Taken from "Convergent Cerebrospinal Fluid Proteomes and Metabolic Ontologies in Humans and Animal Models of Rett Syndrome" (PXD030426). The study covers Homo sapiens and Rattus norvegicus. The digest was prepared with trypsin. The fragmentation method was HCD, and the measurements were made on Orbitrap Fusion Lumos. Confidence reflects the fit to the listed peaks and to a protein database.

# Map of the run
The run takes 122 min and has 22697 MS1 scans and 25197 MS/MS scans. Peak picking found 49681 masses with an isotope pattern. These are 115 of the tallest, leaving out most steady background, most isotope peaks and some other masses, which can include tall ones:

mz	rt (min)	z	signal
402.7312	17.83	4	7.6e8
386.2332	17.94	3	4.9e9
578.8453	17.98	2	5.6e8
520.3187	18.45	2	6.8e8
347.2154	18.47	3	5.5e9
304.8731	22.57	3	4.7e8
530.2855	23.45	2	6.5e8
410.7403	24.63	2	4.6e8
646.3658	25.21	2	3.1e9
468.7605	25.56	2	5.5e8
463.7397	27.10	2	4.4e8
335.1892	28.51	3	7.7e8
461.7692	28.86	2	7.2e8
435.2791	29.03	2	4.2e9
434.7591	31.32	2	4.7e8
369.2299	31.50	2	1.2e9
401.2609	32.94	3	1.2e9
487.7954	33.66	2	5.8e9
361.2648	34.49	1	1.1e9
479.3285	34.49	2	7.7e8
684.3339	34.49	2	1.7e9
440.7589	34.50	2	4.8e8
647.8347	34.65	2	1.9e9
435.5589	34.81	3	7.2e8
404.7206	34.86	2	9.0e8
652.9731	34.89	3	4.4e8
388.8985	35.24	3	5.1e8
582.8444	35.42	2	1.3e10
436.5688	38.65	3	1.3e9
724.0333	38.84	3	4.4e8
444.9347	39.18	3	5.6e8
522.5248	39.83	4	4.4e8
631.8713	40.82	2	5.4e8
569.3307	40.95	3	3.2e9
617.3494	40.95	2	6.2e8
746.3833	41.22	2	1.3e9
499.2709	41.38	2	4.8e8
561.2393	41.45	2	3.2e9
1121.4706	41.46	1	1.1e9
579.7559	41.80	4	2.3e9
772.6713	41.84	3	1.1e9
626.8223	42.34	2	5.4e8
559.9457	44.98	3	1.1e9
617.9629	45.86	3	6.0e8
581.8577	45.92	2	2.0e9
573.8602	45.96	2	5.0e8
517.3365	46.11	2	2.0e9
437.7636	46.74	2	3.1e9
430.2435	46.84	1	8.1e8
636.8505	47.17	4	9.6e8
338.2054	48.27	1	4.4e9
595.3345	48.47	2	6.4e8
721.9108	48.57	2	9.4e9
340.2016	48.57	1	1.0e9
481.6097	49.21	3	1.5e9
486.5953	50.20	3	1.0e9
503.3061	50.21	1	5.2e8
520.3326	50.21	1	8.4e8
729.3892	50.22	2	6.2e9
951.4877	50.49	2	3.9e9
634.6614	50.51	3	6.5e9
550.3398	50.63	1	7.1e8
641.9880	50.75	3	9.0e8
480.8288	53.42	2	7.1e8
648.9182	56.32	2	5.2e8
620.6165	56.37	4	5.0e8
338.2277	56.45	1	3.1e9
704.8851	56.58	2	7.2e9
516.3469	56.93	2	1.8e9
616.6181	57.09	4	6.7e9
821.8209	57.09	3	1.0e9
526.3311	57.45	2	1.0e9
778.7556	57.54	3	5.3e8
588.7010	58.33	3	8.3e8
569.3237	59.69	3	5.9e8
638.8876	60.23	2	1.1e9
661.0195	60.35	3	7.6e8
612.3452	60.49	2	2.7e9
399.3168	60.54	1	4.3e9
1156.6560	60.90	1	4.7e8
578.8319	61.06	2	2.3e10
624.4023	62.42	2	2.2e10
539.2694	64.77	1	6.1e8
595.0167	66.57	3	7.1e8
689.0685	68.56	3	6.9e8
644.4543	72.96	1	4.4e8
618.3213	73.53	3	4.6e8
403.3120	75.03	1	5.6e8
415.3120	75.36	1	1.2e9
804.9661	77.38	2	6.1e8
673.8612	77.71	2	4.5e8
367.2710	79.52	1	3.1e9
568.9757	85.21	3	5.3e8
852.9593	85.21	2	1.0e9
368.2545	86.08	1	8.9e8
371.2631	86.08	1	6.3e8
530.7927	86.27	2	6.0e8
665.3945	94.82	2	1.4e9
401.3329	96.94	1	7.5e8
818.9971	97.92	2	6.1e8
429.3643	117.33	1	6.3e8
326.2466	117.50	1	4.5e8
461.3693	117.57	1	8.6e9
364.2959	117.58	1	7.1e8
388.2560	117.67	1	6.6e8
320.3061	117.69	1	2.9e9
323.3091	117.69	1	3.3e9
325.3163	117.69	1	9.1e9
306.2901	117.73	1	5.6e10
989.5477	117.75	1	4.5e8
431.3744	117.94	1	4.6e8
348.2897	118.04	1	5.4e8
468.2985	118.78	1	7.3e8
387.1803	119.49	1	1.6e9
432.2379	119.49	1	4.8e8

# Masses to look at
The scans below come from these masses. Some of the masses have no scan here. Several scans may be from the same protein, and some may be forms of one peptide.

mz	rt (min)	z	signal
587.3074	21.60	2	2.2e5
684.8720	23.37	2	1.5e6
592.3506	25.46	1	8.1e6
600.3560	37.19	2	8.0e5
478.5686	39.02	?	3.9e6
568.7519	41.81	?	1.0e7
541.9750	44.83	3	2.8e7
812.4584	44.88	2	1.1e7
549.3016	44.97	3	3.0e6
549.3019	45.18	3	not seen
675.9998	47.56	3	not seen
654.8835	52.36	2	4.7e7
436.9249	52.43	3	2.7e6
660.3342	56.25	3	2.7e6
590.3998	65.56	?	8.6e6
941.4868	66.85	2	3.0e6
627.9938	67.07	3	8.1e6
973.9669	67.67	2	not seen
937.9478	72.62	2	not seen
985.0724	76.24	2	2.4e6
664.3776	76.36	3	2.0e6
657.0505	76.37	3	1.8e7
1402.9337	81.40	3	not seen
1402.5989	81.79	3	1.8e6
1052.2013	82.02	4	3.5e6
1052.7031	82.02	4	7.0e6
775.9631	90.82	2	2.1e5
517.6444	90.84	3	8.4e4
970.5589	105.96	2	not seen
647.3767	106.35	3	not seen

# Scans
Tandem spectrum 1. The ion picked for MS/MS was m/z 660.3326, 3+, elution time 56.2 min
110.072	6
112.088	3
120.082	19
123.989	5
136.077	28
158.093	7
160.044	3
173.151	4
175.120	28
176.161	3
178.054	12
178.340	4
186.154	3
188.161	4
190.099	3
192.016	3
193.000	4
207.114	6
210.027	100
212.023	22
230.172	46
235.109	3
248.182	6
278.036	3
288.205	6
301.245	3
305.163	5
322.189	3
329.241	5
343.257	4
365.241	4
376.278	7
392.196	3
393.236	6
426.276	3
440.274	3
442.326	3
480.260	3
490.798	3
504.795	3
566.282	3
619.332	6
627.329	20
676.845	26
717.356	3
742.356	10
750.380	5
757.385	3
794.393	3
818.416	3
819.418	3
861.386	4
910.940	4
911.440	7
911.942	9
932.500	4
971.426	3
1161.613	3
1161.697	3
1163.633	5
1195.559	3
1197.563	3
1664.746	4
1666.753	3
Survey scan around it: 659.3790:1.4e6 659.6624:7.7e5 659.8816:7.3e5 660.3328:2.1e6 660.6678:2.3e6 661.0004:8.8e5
Assignment: [+229.1629]-YK[+229.1629]EENDDFASFR [almost certain]
From: Histidine-rich glycoprotein (HRG, P04196, Homo sapiens)
Fragment ions:
175.120	y1
322.189	y2
480.260	y4
627.329	y5
742.356	y6
971.426	y8
393.236	b1
440.274	b3++
504.795	b4++
619.332	b6++
676.845	b7++
750.380	b8++
158.093	y1-NH3
305.163	y2-NH3
392.196	y3-NH3
365.241	a1
112.088	immonium R-NH3
120.082	immonium F
136.077	immonium Y
230.172	tag ion

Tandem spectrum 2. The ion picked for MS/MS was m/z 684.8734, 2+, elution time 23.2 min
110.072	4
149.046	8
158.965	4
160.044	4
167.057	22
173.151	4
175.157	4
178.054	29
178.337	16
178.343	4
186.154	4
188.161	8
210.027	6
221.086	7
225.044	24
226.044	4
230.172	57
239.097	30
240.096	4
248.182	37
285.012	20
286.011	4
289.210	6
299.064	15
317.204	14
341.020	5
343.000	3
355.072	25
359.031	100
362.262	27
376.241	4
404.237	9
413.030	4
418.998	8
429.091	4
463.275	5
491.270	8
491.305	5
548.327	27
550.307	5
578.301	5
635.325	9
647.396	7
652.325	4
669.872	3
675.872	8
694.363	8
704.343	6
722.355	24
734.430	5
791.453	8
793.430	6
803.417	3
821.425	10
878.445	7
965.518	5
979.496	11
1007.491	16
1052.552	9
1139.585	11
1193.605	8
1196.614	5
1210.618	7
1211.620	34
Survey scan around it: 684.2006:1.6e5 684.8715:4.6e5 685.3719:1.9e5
Assignment: [+229.1629]-SSSRSSGDK[+229.1629] [highly likely]
From: SAFB-like transcription modulator (SLTM, Q9NWH9, Homo sapiens)
Fragment ions:
491.305	y2
548.327	y3
965.518	y7
1052.552	y8
317.204	b1
404.237	b2
491.270	b3
821.425	b6
803.417	b6-H2O
289.210	a1
376.241	a2
463.275	a3
675.872	p-H2O++
230.172	tag ion

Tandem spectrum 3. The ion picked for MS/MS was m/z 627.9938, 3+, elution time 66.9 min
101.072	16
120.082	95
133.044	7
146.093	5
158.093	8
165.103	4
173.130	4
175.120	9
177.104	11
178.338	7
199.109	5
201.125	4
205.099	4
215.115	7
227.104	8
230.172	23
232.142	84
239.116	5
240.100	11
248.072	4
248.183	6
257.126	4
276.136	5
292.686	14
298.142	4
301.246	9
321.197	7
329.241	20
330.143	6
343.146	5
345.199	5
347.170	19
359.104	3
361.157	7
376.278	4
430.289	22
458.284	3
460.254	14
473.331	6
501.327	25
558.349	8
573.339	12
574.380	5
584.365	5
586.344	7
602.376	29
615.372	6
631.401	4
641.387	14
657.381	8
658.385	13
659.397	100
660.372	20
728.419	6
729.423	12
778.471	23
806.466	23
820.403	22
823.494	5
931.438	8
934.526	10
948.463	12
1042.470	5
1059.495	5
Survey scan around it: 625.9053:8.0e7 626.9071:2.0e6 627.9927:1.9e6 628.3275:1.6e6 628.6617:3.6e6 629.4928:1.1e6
Assignment: [+229.1629]-VTATGFQQC[+57.0215]SLIDGR [almost certain]
From: Delta and Notch-like epidermal growth factor-related receptor (DNER, Q8NFT8, Homo sapiens)
Fragment ions:
175.120	y1
232.142	y2
347.170	y3
460.254	y4
573.339	y5
660.372	y6
820.403	y7
948.463	y8
329.241	b1
430.289	b2
501.327	b3
602.376	b4
659.397	b5
806.466	b6
934.526	b7
158.093	y1-NH3
215.115	y2-NH3
330.143	y3-NH3
931.438	y8-NH3
1059.495	y9-NH3
584.365	b4-H2O
641.387	b5-H2O
301.246	a1
473.331	a3
574.380	a4
631.401	a5
778.471	a6
173.130	internal-SL-CO
177.104	internal-GF-CO
201.125	internal-SL
205.099	internal-GF
248.072	internal-C[+57.0215]S
257.126	internal-QQ
276.136	internal-FQ
343.146	internal-C[+57.0215]SL-H2O
361.157	internal-C[+57.0215]SL
101.072	immonium Q
120.082	immonium F
133.044	immonium C(cam)
230.172	tag ion

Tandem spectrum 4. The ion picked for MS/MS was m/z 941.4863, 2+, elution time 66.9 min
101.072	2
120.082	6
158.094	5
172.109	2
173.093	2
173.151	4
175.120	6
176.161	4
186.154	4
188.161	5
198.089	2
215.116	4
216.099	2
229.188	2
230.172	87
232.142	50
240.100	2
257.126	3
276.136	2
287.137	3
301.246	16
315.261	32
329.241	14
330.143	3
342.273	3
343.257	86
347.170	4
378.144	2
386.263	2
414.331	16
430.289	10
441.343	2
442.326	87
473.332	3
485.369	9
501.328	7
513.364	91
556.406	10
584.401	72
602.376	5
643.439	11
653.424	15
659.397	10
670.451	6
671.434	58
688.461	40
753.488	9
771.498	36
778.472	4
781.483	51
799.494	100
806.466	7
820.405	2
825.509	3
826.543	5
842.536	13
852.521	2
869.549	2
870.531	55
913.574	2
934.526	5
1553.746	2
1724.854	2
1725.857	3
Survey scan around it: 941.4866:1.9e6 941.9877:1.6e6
The same neutral mass as scan 3, in a different charge state and at about the same time. Shared peaks include scan 3's b4, b5, b6, b7, y1, y2, y3 and y7.
Assignment: [+229.1629]-VTATGFQQC[+57.0215]SLIDGR [highly likely]
From: Delta and Notch-like epidermal growth factor-related receptor (DNER, Q8NFT8, Homo sapiens)
Fragment ions:
175.120	y1
232.142	y2
347.170	y3
820.405	y7
1553.746	y14
329.241	b1
430.289	b2
501.328	b3
602.376	b4
659.397	b5
806.466	b6
934.526	b7
158.094	y1-NH3
215.116	y2-NH3
330.143	y3-NH3
301.246	a1
473.332	a3
778.472	a6
101.072	immonium Q
120.082	immonium F
230.172	tag ion

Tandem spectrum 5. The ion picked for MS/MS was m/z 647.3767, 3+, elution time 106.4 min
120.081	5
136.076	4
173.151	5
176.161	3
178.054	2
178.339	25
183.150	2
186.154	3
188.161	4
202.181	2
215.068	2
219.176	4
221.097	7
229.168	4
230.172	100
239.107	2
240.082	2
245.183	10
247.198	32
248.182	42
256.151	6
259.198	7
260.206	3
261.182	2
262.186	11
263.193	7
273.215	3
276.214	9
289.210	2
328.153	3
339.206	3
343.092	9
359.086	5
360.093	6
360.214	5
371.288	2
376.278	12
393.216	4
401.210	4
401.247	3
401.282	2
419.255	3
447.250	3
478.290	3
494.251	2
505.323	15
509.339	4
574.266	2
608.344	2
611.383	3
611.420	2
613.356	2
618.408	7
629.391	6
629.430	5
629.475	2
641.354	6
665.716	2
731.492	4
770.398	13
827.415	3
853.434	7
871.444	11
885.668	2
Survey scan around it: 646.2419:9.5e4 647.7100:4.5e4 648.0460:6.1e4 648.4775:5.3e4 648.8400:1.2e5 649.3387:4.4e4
Assignment: [+229.1629]-TFYETPLQLLEK[+229.1629] [almost certain]
From: Macrophage colony-stimulating factor 1 (CSF1, P09603, Homo sapiens)
Fragment ions:
376.278	y1
505.323	y2
618.408	y3
731.492	y4
478.290	b2
641.354	b3
770.398	b4
871.444	b5
853.434	b5-H2O
613.356	a3
120.081	immonium F
136.076	immonium Y
230.172	tag ion

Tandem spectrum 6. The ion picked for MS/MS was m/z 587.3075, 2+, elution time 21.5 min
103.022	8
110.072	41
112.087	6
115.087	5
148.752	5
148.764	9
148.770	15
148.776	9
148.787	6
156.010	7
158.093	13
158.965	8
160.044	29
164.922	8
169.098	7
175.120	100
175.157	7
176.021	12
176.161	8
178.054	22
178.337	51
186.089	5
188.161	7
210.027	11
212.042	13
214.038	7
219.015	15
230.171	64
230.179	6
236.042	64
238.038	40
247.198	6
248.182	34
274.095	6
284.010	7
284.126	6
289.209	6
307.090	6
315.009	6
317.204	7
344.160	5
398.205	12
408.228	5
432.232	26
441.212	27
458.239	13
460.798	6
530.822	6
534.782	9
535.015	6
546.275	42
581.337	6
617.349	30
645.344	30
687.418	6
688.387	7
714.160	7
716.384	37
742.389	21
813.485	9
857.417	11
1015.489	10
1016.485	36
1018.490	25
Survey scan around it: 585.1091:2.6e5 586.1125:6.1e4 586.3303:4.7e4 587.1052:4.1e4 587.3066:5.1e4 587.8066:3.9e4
Assignment: [+229.1629]-SDNVAPADR [almost certain]
From: CaM kinase-like vesicle-associated protein (CAMKV, Q8NCB2, Homo sapiens)
Fragment ions:
175.120	y1
458.239	y4
742.389	y7
857.417	y8
317.204	b1
432.232	b2
546.275	b3
645.344	b4
716.384	b5
158.093	y1-NH3
344.160	y3-NH3
441.212	y4-NH3
289.209	a1
617.349	a4
688.387	a5
284.126	internal-PAD
112.087	immonium R-NH3
230.171	tag ion

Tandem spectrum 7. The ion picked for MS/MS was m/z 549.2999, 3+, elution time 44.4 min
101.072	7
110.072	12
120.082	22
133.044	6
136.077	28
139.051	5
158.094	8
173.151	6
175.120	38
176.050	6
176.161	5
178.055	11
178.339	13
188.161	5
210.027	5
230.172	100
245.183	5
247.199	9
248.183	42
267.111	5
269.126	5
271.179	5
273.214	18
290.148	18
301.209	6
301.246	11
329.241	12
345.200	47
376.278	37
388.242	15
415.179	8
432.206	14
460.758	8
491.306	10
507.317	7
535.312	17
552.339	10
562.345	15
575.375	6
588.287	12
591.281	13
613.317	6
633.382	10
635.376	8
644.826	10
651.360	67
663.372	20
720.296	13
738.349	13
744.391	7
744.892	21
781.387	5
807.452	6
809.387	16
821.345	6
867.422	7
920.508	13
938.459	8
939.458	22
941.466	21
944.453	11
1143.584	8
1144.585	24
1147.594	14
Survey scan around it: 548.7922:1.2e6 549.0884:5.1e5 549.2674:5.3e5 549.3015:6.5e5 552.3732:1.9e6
Assignment: [+229.1629]-DPNGLPPEAQK[+229.1629] with a sodium ion in place of a proton (+21.982 Da); the site is not settled [highly likely]
From: Retinol-binding protein 4 (RBP4, P02753, Homo sapiens)
Fragment ions:
376.278	y1
575.375	y3
460.758	y6++
651.360	y10++
345.200	b1
613.317	b4
920.508	b7
101.072	immonium Q
230.172	tag ion

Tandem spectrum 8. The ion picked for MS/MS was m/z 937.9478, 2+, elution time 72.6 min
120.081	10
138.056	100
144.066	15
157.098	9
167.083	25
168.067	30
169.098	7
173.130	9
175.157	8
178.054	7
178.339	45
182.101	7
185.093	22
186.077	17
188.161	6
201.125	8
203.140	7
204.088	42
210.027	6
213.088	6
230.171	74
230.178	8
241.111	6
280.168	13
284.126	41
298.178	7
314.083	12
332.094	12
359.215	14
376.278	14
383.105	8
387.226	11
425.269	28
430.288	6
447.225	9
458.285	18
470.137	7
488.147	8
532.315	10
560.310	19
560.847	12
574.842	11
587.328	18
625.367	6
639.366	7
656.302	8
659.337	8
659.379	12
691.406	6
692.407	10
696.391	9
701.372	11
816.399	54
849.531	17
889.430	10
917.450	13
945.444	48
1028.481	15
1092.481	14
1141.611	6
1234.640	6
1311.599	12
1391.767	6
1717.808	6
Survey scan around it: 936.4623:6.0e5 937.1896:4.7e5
Assignment: unidentified

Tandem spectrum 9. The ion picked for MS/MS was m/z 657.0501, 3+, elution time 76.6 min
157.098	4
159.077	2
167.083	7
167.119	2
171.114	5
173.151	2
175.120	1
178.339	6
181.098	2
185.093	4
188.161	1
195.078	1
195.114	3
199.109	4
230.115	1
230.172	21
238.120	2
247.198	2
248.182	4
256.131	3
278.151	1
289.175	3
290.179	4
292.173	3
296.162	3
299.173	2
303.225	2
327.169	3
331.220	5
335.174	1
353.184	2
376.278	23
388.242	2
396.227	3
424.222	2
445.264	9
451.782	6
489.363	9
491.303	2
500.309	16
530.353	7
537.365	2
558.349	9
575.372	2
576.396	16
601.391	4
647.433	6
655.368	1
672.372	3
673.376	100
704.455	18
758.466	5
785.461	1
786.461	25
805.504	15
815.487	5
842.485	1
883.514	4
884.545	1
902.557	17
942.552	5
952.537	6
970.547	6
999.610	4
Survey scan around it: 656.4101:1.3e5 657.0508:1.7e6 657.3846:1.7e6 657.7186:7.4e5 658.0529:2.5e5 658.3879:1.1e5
Assignment: [+229.1629]-TGGLDLPSPPTGASLK[+229.1629] [almost certain]
From: Procollagen C-endopeptidase enhancer 1 (PCOLCE, Q15113, Homo sapiens)
Fragment ions:
376.278	y1
489.363	y2
576.396	y3
647.433	y4
704.455	y5
805.504	y6
902.557	y7
451.782	y7++
999.610	y8
500.309	y8++
331.220	b1
388.242	b2
445.264	b3
558.349	b4
673.376	b5
786.461	b6
883.514	b7
970.547	b8
884.545	y7-H2O
491.303	y8-H2O++
655.368	b5-H2O
952.537	b8-H2O
303.225	a1
530.353	a4
758.466	a6
942.552	a8
157.098	internal-PS-CO
159.077	internal-TG
167.083	internal-PS-H2O
167.119	internal-PP-CO
171.114	internal-GL
181.098	internal-PT-H2O
185.093	internal-PS
195.114	internal-PP
199.109	internal-PT
230.115	internal-TGA
238.120	internal-PTG-H2O
256.131	internal-PTG
278.151	internal-PPT-H2O
296.162	internal-PPT
327.169	internal-PTGA
353.184	internal-PPTG
424.222	internal-PPTGA
230.172	tag ion

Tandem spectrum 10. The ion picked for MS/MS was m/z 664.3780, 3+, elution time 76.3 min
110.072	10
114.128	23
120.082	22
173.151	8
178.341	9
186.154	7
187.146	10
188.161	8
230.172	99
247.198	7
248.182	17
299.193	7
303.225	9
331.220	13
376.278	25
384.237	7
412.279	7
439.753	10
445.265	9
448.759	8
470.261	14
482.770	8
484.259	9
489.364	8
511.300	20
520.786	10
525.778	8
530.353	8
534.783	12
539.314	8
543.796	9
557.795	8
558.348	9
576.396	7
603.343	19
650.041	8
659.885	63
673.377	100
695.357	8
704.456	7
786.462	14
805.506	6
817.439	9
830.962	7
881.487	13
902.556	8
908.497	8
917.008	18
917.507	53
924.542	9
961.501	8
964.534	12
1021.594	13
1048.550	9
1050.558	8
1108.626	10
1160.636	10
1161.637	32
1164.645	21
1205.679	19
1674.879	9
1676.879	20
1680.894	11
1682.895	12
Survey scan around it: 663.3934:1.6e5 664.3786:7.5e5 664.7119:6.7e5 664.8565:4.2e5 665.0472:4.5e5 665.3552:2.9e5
Assignment: unknown

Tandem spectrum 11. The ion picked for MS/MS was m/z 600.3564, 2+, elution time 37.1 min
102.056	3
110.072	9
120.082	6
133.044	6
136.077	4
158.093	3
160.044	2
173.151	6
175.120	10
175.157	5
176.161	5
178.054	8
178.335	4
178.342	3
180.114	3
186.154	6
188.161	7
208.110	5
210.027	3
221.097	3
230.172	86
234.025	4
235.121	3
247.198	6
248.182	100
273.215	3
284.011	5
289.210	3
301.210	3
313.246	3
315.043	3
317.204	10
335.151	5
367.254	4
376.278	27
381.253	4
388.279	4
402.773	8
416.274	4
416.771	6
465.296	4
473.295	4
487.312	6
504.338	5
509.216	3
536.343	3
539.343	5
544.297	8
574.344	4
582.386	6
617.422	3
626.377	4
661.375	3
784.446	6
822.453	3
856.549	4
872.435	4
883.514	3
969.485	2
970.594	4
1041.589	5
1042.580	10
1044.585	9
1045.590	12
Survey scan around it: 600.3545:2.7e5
Assignment: [+229.1629]-SVGTSYK[+229.1629] [almost certain]
From: Delta and Notch-like epidermal growth factor-related receptor (DNER, Q8NFT8, Homo sapiens)
Fragment ions:
376.278	y1
539.343	y2
626.377	y3
784.446	y5
883.514	y6
317.204	b1
416.274	b2
473.295	b3
574.344	b4
661.375	b5
289.210	a1
388.279	a2
136.077	immonium Y
230.172	tag ion

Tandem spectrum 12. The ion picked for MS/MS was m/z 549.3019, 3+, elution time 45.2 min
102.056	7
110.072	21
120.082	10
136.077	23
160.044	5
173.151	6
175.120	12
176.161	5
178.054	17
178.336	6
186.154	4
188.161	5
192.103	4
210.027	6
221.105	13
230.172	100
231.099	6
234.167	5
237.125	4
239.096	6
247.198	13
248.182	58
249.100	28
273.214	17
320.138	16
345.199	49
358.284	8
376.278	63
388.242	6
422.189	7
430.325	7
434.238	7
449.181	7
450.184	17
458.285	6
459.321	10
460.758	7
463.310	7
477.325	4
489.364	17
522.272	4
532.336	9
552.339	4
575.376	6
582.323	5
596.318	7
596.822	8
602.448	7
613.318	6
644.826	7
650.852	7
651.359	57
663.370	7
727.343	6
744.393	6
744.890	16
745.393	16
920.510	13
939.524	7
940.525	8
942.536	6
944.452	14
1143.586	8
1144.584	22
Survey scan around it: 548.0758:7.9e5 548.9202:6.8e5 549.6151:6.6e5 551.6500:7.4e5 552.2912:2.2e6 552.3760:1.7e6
The same precursor as scan 7. Shared peaks include scan 7's b1, b4, b7, y1, y3, y6++ and y10++.
Assignment: [+229.1629]-DPNGLPPEAQK[+229.1629], carrying a sodium ion in place of a proton (+21.982 Da) at an undetermined site [highly likely]
From: Retinol-binding protein 4 (RBP4, P02753, Homo sapiens)
Fragment ions:
376.278	y1
575.376	y3
460.758	y6++
651.359	y10++
345.199	b1
613.318	b4
920.510	b7
230.172	tag ion

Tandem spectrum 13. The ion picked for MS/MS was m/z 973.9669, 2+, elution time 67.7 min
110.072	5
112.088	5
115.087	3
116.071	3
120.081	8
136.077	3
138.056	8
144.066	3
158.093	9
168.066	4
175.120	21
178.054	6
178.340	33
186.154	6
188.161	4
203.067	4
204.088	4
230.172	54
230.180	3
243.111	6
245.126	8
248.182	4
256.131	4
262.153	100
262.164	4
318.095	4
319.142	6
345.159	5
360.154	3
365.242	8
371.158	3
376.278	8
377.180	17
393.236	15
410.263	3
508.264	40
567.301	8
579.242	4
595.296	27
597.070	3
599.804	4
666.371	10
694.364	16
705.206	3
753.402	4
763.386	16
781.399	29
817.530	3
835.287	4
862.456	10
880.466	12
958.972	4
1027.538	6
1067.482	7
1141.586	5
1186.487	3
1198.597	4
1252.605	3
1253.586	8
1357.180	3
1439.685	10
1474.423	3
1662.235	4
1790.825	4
Assignment: [+229.1629]-YDSVSVFNGAVSDDSR [almost certain]
From: Procollagen C-endopeptidase enhancer 1 (PCOLCE, Q15113, Homo sapiens)
Fragment ions:
175.120	y1
262.153	y2
377.180	y3
579.242	y5
1067.482	y10
1253.586	y12
1439.685	y14
393.236	b1
508.264	b2
595.296	b3
694.364	b4
781.399	b5
880.466	b6
1027.538	b7
1141.586	b8
1198.597	b9
158.093	y1-NH3
245.126	y2-NH3
360.154	y3-NH3
763.386	b5-H2O
862.456	b6-H2O
1252.605	b10-NH3
365.242	a1
567.301	a3
666.371	a4
753.402	a5
203.067	internal-DS
243.111	internal-NGA
318.095	internal-SDD
319.142	internal-FNG
112.088	immonium R-NH3
120.081	immonium F
136.077	immonium Y
230.172	tag ion

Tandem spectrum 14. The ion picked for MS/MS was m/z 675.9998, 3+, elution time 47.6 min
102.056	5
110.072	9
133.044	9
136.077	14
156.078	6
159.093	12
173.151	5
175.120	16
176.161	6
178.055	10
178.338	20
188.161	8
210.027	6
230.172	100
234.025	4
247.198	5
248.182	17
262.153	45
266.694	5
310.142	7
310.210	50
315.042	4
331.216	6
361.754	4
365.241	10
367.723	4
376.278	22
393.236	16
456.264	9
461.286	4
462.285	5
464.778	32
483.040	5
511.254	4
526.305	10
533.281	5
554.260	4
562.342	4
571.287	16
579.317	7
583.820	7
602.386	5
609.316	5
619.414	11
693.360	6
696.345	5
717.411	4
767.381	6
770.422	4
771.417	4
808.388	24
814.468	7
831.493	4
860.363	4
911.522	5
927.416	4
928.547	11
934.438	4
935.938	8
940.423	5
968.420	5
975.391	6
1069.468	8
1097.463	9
Assignment: [+229.1629]-K[+229.1629]YWN[+0.9840]DC[+57.0215]EPPDSR [about even]
From: Histidine-rich glycoprotein (HRG, P04196, Homo sapiens), if the peptide is right
Fragment ions:
175.120	y1
262.153	y2
571.287	y5
860.363	y7
975.391	y8
526.305	b4++
583.820	b5++
554.260	y5-NH3
102.056	immonium E
133.044	immonium C(cam)
136.077	immonium Y
159.093	immonium W
230.172	tag ion

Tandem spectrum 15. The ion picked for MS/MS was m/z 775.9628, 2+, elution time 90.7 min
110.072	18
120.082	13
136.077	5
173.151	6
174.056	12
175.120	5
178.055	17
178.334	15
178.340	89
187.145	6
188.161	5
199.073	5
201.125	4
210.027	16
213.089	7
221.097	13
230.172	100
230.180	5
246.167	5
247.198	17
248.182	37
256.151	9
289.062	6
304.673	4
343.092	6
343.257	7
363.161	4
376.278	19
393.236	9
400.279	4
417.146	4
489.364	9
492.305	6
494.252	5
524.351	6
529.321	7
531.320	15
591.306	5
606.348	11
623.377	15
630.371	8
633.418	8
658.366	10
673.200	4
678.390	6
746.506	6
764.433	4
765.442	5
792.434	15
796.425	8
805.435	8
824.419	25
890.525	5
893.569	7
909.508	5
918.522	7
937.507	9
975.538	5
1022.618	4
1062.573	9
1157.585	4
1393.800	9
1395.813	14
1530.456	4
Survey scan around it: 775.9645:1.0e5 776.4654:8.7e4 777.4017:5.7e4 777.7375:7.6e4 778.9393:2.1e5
Assignment: [+229.1629]-AK[+100.0160]EFLGSLK[+229.1629] [highly likely]
From: Augurin (ECRG4, Q9H1Z8, Homo sapiens)
Fragment ions:
376.278	y1
489.364	y2
633.418	y4
746.506	y5
893.569	y6
1022.618	y7
529.321	b2
658.366	b3
805.435	b4
918.522	b5
975.538	b6
1062.573	b7
630.371	a3
890.525	a5
120.082	immonium F
230.172	tag ion

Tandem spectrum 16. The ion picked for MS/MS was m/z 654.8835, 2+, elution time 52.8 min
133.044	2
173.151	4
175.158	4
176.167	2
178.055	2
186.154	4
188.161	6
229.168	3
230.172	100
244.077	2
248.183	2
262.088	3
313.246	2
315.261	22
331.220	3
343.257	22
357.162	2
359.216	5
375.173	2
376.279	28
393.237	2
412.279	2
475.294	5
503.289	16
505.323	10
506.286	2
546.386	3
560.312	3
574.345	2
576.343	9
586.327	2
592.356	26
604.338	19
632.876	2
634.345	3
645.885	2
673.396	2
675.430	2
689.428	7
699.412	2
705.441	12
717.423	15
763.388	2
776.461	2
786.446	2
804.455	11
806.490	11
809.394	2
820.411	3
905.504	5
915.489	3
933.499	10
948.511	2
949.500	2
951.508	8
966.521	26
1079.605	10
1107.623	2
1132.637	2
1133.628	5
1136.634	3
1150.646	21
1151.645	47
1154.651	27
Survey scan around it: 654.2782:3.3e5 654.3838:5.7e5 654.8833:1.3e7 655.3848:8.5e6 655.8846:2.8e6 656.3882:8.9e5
Assignment: [+229.1629]-EFQEGLK[+229.1629] [highly likely]
From: Cholinesterase (BCHE, P06276, Homo sapiens)
Fragment ions:
376.279	y1
546.386	y3
675.430	y4
359.216	b1
506.286	b2
634.345	b3
763.388	b4
820.411	b5
933.499	b6
915.489	b6-H2O
331.220	a1
905.504	a6
645.885	p-H2O++
230.172	tag ion

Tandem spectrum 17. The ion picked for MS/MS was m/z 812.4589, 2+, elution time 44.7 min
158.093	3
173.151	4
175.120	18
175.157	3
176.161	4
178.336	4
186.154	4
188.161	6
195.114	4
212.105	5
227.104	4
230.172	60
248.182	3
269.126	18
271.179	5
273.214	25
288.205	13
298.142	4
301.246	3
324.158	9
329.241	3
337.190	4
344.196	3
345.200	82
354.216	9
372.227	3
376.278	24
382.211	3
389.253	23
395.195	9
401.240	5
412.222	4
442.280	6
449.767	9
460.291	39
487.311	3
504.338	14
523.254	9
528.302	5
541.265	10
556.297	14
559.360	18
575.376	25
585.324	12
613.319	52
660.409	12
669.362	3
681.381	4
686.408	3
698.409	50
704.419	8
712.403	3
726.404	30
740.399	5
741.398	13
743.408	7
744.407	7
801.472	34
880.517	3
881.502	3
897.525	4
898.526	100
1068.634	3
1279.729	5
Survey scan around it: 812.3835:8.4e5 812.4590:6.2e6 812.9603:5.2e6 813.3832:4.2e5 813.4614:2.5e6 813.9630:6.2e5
Relative to scan 7, the neutral mass is about 21.97 Da lighter. The peaks in common include scan 7's b1, b4, y1 and y3. Shifted by that mass, divided by the ion's charge: scan 7's y6++ to 449.767.
Assignment: [+229.1629]-DPNGLPPEAQK[+229.1629] [almost certain]
From: Retinol-binding protein 4 (RBP4, P02753, Homo sapiens)
Fragment ions:
376.278	y1
504.338	y2
575.376	y3
704.419	y4
801.472	y5
401.240	y5++
898.526	y6
449.767	y6++
1068.634	y8
1279.729	y10
345.200	b1
556.297	b3
613.319	b4
726.404	b5
487.311	y2-NH3
686.408	y4-H2O
880.517	y6-H2O
881.502	y6-NH3
528.302	a3
585.324	a4
698.409	a5
195.114	internal-PP
212.105	internal-PN
227.104	internal-PE
269.126	internal-PNG
298.142	internal-PEA
324.158	internal-PPE
382.211	internal-PNGL
395.195	internal-PPEA
523.254	internal-PPEAQ
230.172	tag ion

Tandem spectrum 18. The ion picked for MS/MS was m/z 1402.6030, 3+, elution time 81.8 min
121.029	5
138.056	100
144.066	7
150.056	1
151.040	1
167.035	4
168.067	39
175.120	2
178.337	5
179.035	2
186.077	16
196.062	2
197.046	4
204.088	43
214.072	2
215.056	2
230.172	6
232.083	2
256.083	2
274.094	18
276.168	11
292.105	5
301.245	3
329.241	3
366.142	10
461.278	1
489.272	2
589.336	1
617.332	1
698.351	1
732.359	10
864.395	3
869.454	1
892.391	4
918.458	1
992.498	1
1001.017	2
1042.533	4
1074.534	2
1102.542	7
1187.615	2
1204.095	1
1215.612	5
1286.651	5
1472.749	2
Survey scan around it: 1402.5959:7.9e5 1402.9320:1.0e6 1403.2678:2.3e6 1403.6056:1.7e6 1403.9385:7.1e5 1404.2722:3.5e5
Assignment: [+229.1629]-VC[+57.0215]QDC[+57.0215]PLLAPLN[+2204.7724]DTR [highly likely]
From: Alpha-2-HS-glycoprotein (AHSG, P02765, Homo sapiens)
Fragment ions:
175.120	y1
276.168	y2
329.241	b1
489.272	b2
617.332	b3
732.359	b4
892.391	b5
1215.612	b8
1286.651	b9
698.351	y6-NH3
301.245	a1
461.278	a2
589.336	a3
864.395	a5
1187.615	a8
138.056	oxonium HexNAc fragment
144.066	oxonium HexNAc fragment
168.067	oxonium HexNAc-2H2O
186.077	oxonium HexNAc-H2O
204.088	oxonium HexNAc
274.094	oxonium NeuAc-H2O
292.105	oxonium NeuAc
366.142	oxonium HexHexNAc
1001.017	Y0++
1204.095	Y2++
230.172	tag ion

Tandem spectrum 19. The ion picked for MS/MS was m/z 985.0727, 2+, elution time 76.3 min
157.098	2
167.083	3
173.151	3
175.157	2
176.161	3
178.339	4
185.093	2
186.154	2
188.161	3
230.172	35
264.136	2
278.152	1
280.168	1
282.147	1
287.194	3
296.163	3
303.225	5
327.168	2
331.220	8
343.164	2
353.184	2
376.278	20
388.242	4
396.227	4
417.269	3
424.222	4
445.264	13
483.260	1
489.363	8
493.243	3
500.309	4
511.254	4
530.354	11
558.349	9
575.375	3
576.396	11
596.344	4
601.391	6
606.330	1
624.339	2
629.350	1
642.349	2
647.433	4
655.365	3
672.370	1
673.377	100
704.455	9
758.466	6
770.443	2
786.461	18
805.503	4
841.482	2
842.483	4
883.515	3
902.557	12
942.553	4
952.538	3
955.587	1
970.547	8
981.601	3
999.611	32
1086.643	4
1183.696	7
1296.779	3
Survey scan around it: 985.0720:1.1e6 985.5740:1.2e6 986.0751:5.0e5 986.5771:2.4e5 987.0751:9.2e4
Same neutral mass as scan 9, in a different charge state and at about the same time. Shared peaks include that scan's y2, y3, y4, y5, y6, y7, y8 and y8++.
Assignment: [+229.1629]-TGGLDLPSPPTGASLK[+229.1629] [almost certain]
From: Procollagen C-endopeptidase enhancer 1 (PCOLCE, Q15113, Homo sapiens)
Fragment ions:
376.278	y1
489.363	y2
576.396	y3
647.433	y4
704.455	y5
805.503	y6
902.557	y7
999.611	y8
500.309	y8++
1086.643	y9
1183.696	y10
1296.779	y11
331.220	b1
388.242	b2
445.264	b3
558.349	b4
673.377	b5
786.461	b6
883.515	b7
970.547	b8
981.601	y8-H2O
655.365	b5-H2O
952.538	b8-H2O
303.225	a1
417.269	a3
530.354	a4
758.466	a6
942.553	a8
157.098	internal-PS-CO
167.083	internal-PS-H2O
185.093	internal-PS
264.136	internal-PSP-H2O
278.152	internal-PPT-H2O
282.147	internal-PSP
296.163	internal-PPT
327.168	internal-PTGA
343.164	internal-GGLD
353.184	internal-PPTG
424.222	internal-PPTGA
511.254	internal-PPTGAS
230.172	tag ion

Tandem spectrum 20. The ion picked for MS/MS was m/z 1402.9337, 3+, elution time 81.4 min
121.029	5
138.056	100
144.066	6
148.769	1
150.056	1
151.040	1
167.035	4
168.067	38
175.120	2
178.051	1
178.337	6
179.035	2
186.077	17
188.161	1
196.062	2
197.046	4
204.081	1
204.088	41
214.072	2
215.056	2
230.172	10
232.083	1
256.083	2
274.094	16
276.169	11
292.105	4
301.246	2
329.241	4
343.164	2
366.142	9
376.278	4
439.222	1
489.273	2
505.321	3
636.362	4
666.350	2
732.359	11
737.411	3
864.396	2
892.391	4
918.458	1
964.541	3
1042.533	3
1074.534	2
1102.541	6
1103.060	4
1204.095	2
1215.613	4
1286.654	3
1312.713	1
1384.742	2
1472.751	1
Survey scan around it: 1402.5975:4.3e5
Assignment: no peptide assigned

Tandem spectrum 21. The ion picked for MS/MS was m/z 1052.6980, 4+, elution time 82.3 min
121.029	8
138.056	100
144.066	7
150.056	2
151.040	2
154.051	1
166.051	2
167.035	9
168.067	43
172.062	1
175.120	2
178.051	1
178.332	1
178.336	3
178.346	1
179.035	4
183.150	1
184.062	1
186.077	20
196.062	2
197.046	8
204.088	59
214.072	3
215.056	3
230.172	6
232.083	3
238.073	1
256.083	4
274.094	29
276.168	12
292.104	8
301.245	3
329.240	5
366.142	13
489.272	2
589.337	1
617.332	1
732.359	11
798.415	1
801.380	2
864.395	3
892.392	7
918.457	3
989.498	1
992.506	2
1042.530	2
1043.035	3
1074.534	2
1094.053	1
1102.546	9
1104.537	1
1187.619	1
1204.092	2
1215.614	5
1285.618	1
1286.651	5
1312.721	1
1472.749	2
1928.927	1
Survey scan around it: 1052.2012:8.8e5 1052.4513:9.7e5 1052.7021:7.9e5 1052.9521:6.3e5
Assignment: [+229.1629]-VC[+57.0215]QDC[+57.0215]PLLAPLN[+2204.7724]DTR isolated at M+2 [highly likely]
From: Alpha-2-HS-glycoprotein (AHSG, P02765, Homo sapiens)
Fragment ions:
175.120	y1
276.168	y2
329.240	b1
489.272	b2
617.332	b3
732.359	b4
892.392	b5
1215.614	b8
1286.651	b9
301.245	a1
589.337	a3
864.395	a5
1187.619	a8
138.056	oxonium HexNAc fragment
144.066	oxonium HexNAc fragment
168.067	oxonium HexNAc-2H2O
186.077	oxonium HexNAc-H2O
204.088	oxonium HexNAc
274.094	oxonium NeuAc-H2O
292.104	oxonium NeuAc
366.142	oxonium HexHexNAc
1102.546	Y1++
1204.092	Y2++
230.172	tag ion

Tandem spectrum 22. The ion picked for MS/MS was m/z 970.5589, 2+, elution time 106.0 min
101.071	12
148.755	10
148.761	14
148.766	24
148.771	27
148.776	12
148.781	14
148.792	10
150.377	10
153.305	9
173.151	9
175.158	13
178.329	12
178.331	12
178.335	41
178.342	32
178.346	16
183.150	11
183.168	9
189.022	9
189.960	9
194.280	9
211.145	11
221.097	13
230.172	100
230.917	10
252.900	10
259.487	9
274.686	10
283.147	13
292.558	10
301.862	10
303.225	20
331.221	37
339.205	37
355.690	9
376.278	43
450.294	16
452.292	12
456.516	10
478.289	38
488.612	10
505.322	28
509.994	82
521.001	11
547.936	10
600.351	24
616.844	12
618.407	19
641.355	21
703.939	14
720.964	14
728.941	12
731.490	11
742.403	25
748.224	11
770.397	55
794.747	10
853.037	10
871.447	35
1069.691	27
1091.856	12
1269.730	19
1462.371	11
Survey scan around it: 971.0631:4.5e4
Same neutral mass as scan 5, in a different charge state and at about the same time. Recurring here: that scan's b2, b3, b4, b5, y1, y2, y3 and y4.
Assignment: [+229.1629]-TFYETPLQLLEK[+229.1629] [almost certain]
From: Macrophage colony-stimulating factor 1 (CSF1, P09603, Homo sapiens)
Fragment ions:
376.278	y1
505.322	y2
618.407	y3
731.490	y4
1069.691	y7
331.221	b1
478.289	b2
641.355	b3
770.397	b4
871.447	b5
303.225	a1
450.294	a2
742.403	a4
339.205	internal-PLQ
452.292	internal-PLQL
101.071	immonium Q
230.172	tag ion

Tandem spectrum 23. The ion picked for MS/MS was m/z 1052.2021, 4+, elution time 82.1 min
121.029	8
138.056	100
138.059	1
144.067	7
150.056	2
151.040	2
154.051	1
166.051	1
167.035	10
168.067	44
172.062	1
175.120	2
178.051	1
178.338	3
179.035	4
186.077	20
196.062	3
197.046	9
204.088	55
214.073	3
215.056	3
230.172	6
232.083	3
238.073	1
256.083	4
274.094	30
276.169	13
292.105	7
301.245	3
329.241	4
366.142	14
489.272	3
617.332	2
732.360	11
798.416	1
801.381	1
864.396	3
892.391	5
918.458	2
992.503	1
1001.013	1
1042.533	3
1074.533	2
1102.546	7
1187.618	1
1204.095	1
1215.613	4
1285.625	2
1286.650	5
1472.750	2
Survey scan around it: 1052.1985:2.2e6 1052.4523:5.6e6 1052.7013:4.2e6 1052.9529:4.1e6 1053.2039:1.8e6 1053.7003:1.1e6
Assignment: [+229.1629]-VC[+57.0215]QDC[+57.0215]PLLAPLN[+2204.7724]DTR [highly likely]
From: Alpha-2-HS-glycoprotein (AHSG, P02765, Homo sapiens)
Fragment ions:
175.120	y1
276.169	y2
329.241	b1
489.272	b2
617.332	b3
732.360	b4
892.391	b5
1215.613	b8
1286.650	b9
301.245	a1
864.396	a5
1187.618	a8
138.056	oxonium HexNAc fragment
144.067	oxonium HexNAc fragment
168.067	oxonium HexNAc-2H2O
186.077	oxonium HexNAc-H2O
204.088	oxonium HexNAc
274.094	oxonium NeuAc-H2O
292.105	oxonium NeuAc
366.142	oxonium HexHexNAc
1001.013	Y0++
1102.546	Y1++
1204.095	Y2++
230.172	tag ion

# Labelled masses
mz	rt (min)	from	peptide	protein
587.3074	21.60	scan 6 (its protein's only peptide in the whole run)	[+229.1629]-SDNVAPADR	CAMKV (rests on one peptide)
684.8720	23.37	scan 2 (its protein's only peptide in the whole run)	[+229.1629]-SSSRSSGDK[+229.1629]	SLTM (rests on one peptide)
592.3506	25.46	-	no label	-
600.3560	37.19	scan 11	[+229.1629]-SVGTSYK[+229.1629]	DNER
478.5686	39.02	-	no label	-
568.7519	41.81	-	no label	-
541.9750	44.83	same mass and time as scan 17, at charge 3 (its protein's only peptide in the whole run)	[+229.1629]-DPNGLPPEAQK[+229.1629]	RBP4 (rests on one peptide)
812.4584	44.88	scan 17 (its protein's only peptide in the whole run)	[+229.1629]-DPNGLPPEAQK[+229.1629]	RBP4 (rests on one peptide)
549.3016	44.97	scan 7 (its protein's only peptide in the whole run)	[+229.1629]-DPNGLPPEAQK[+229.1629], carrying a sodium ion in place of a proton (+21.982 Da) at an undetermined site	RBP4 (rests on one peptide)
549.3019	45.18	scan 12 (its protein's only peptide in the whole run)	[+229.1629]-DPNGLPPEAQK[+229.1629] with a sodium ion in place of a proton (+21.982 Da); the site is not settled	RBP4 (rests on one peptide)
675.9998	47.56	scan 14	[+229.1629]-K[+229.1629]YWN[+0.9840]DC[+57.0215]EPPDSR (only a guess)	HRG, if the peptide is right
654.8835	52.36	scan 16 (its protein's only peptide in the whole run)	[+229.1629]-EFQEGLK[+229.1629]	BCHE (rests on one peptide)
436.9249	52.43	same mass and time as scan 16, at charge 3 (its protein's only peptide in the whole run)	[+229.1629]-EFQEGLK[+229.1629]	BCHE (rests on one peptide)
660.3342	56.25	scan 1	[+229.1629]-YK[+229.1629]EENDDFASFR	HRG
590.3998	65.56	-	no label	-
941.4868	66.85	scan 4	[+229.1629]-VTATGFQQC[+57.0215]SLIDGR	DNER
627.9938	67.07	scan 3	[+229.1629]-VTATGFQQC[+57.0215]SLIDGR	DNER
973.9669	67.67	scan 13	[+229.1629]-YDSVSVFNGAVSDDSR	PCOLCE
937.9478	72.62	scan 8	no label	-
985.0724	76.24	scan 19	[+229.1629]-TGGLDLPSPPTGASLK[+229.1629]	PCOLCE
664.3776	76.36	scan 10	no label	-
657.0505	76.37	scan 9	[+229.1629]-TGGLDLPSPPTGASLK[+229.1629]	PCOLCE
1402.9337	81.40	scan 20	no label	-
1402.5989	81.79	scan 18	[+229.1629]-VC[+57.0215]QDC[+57.0215]PLLAPLN[+2204.7724]DTR	AHSG
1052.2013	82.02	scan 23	[+229.1629]-VC[+57.0215]QDC[+57.0215]PLLAPLN[+2204.7724]DTR	AHSG
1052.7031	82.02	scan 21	[+229.1629]-VC[+57.0215]QDC[+57.0215]PLLAPLN[+2204.7724]DTR isolated at M+2	AHSG
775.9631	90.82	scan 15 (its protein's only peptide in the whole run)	[+229.1629]-AK[+100.0160]EFLGSLK[+229.1629]	ECRG4 (rests on one peptide)
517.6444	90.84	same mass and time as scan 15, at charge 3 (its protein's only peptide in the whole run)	[+229.1629]-AK[+100.0160]EFLGSLK[+229.1629]	ECRG4 (rests on one peptide)
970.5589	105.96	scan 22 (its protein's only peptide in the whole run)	[+229.1629]-TFYETPLQLLEK[+229.1629]	CSF1 (rests on one peptide)
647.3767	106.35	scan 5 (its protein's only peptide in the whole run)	[+229.1629]-TFYETPLQLLEK[+229.1629]	CSF1 (rests on one peptide)

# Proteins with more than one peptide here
- Scans 3, 4 and 11: 2 peptides of Delta and Notch-like epidermal growth factor-related receptor (DNER, Q8NFT8, Homo sapiens). These scans cover residues 242-256 and 484-490 of its 737 residues.
- Scans 9, 13 and 19: 2 peptides of Procollagen C-endopeptidase enhancer 1 (PCOLCE, Q15113, Homo sapiens). These scans cover residues 215-230 and 366-381 of its 449 residues.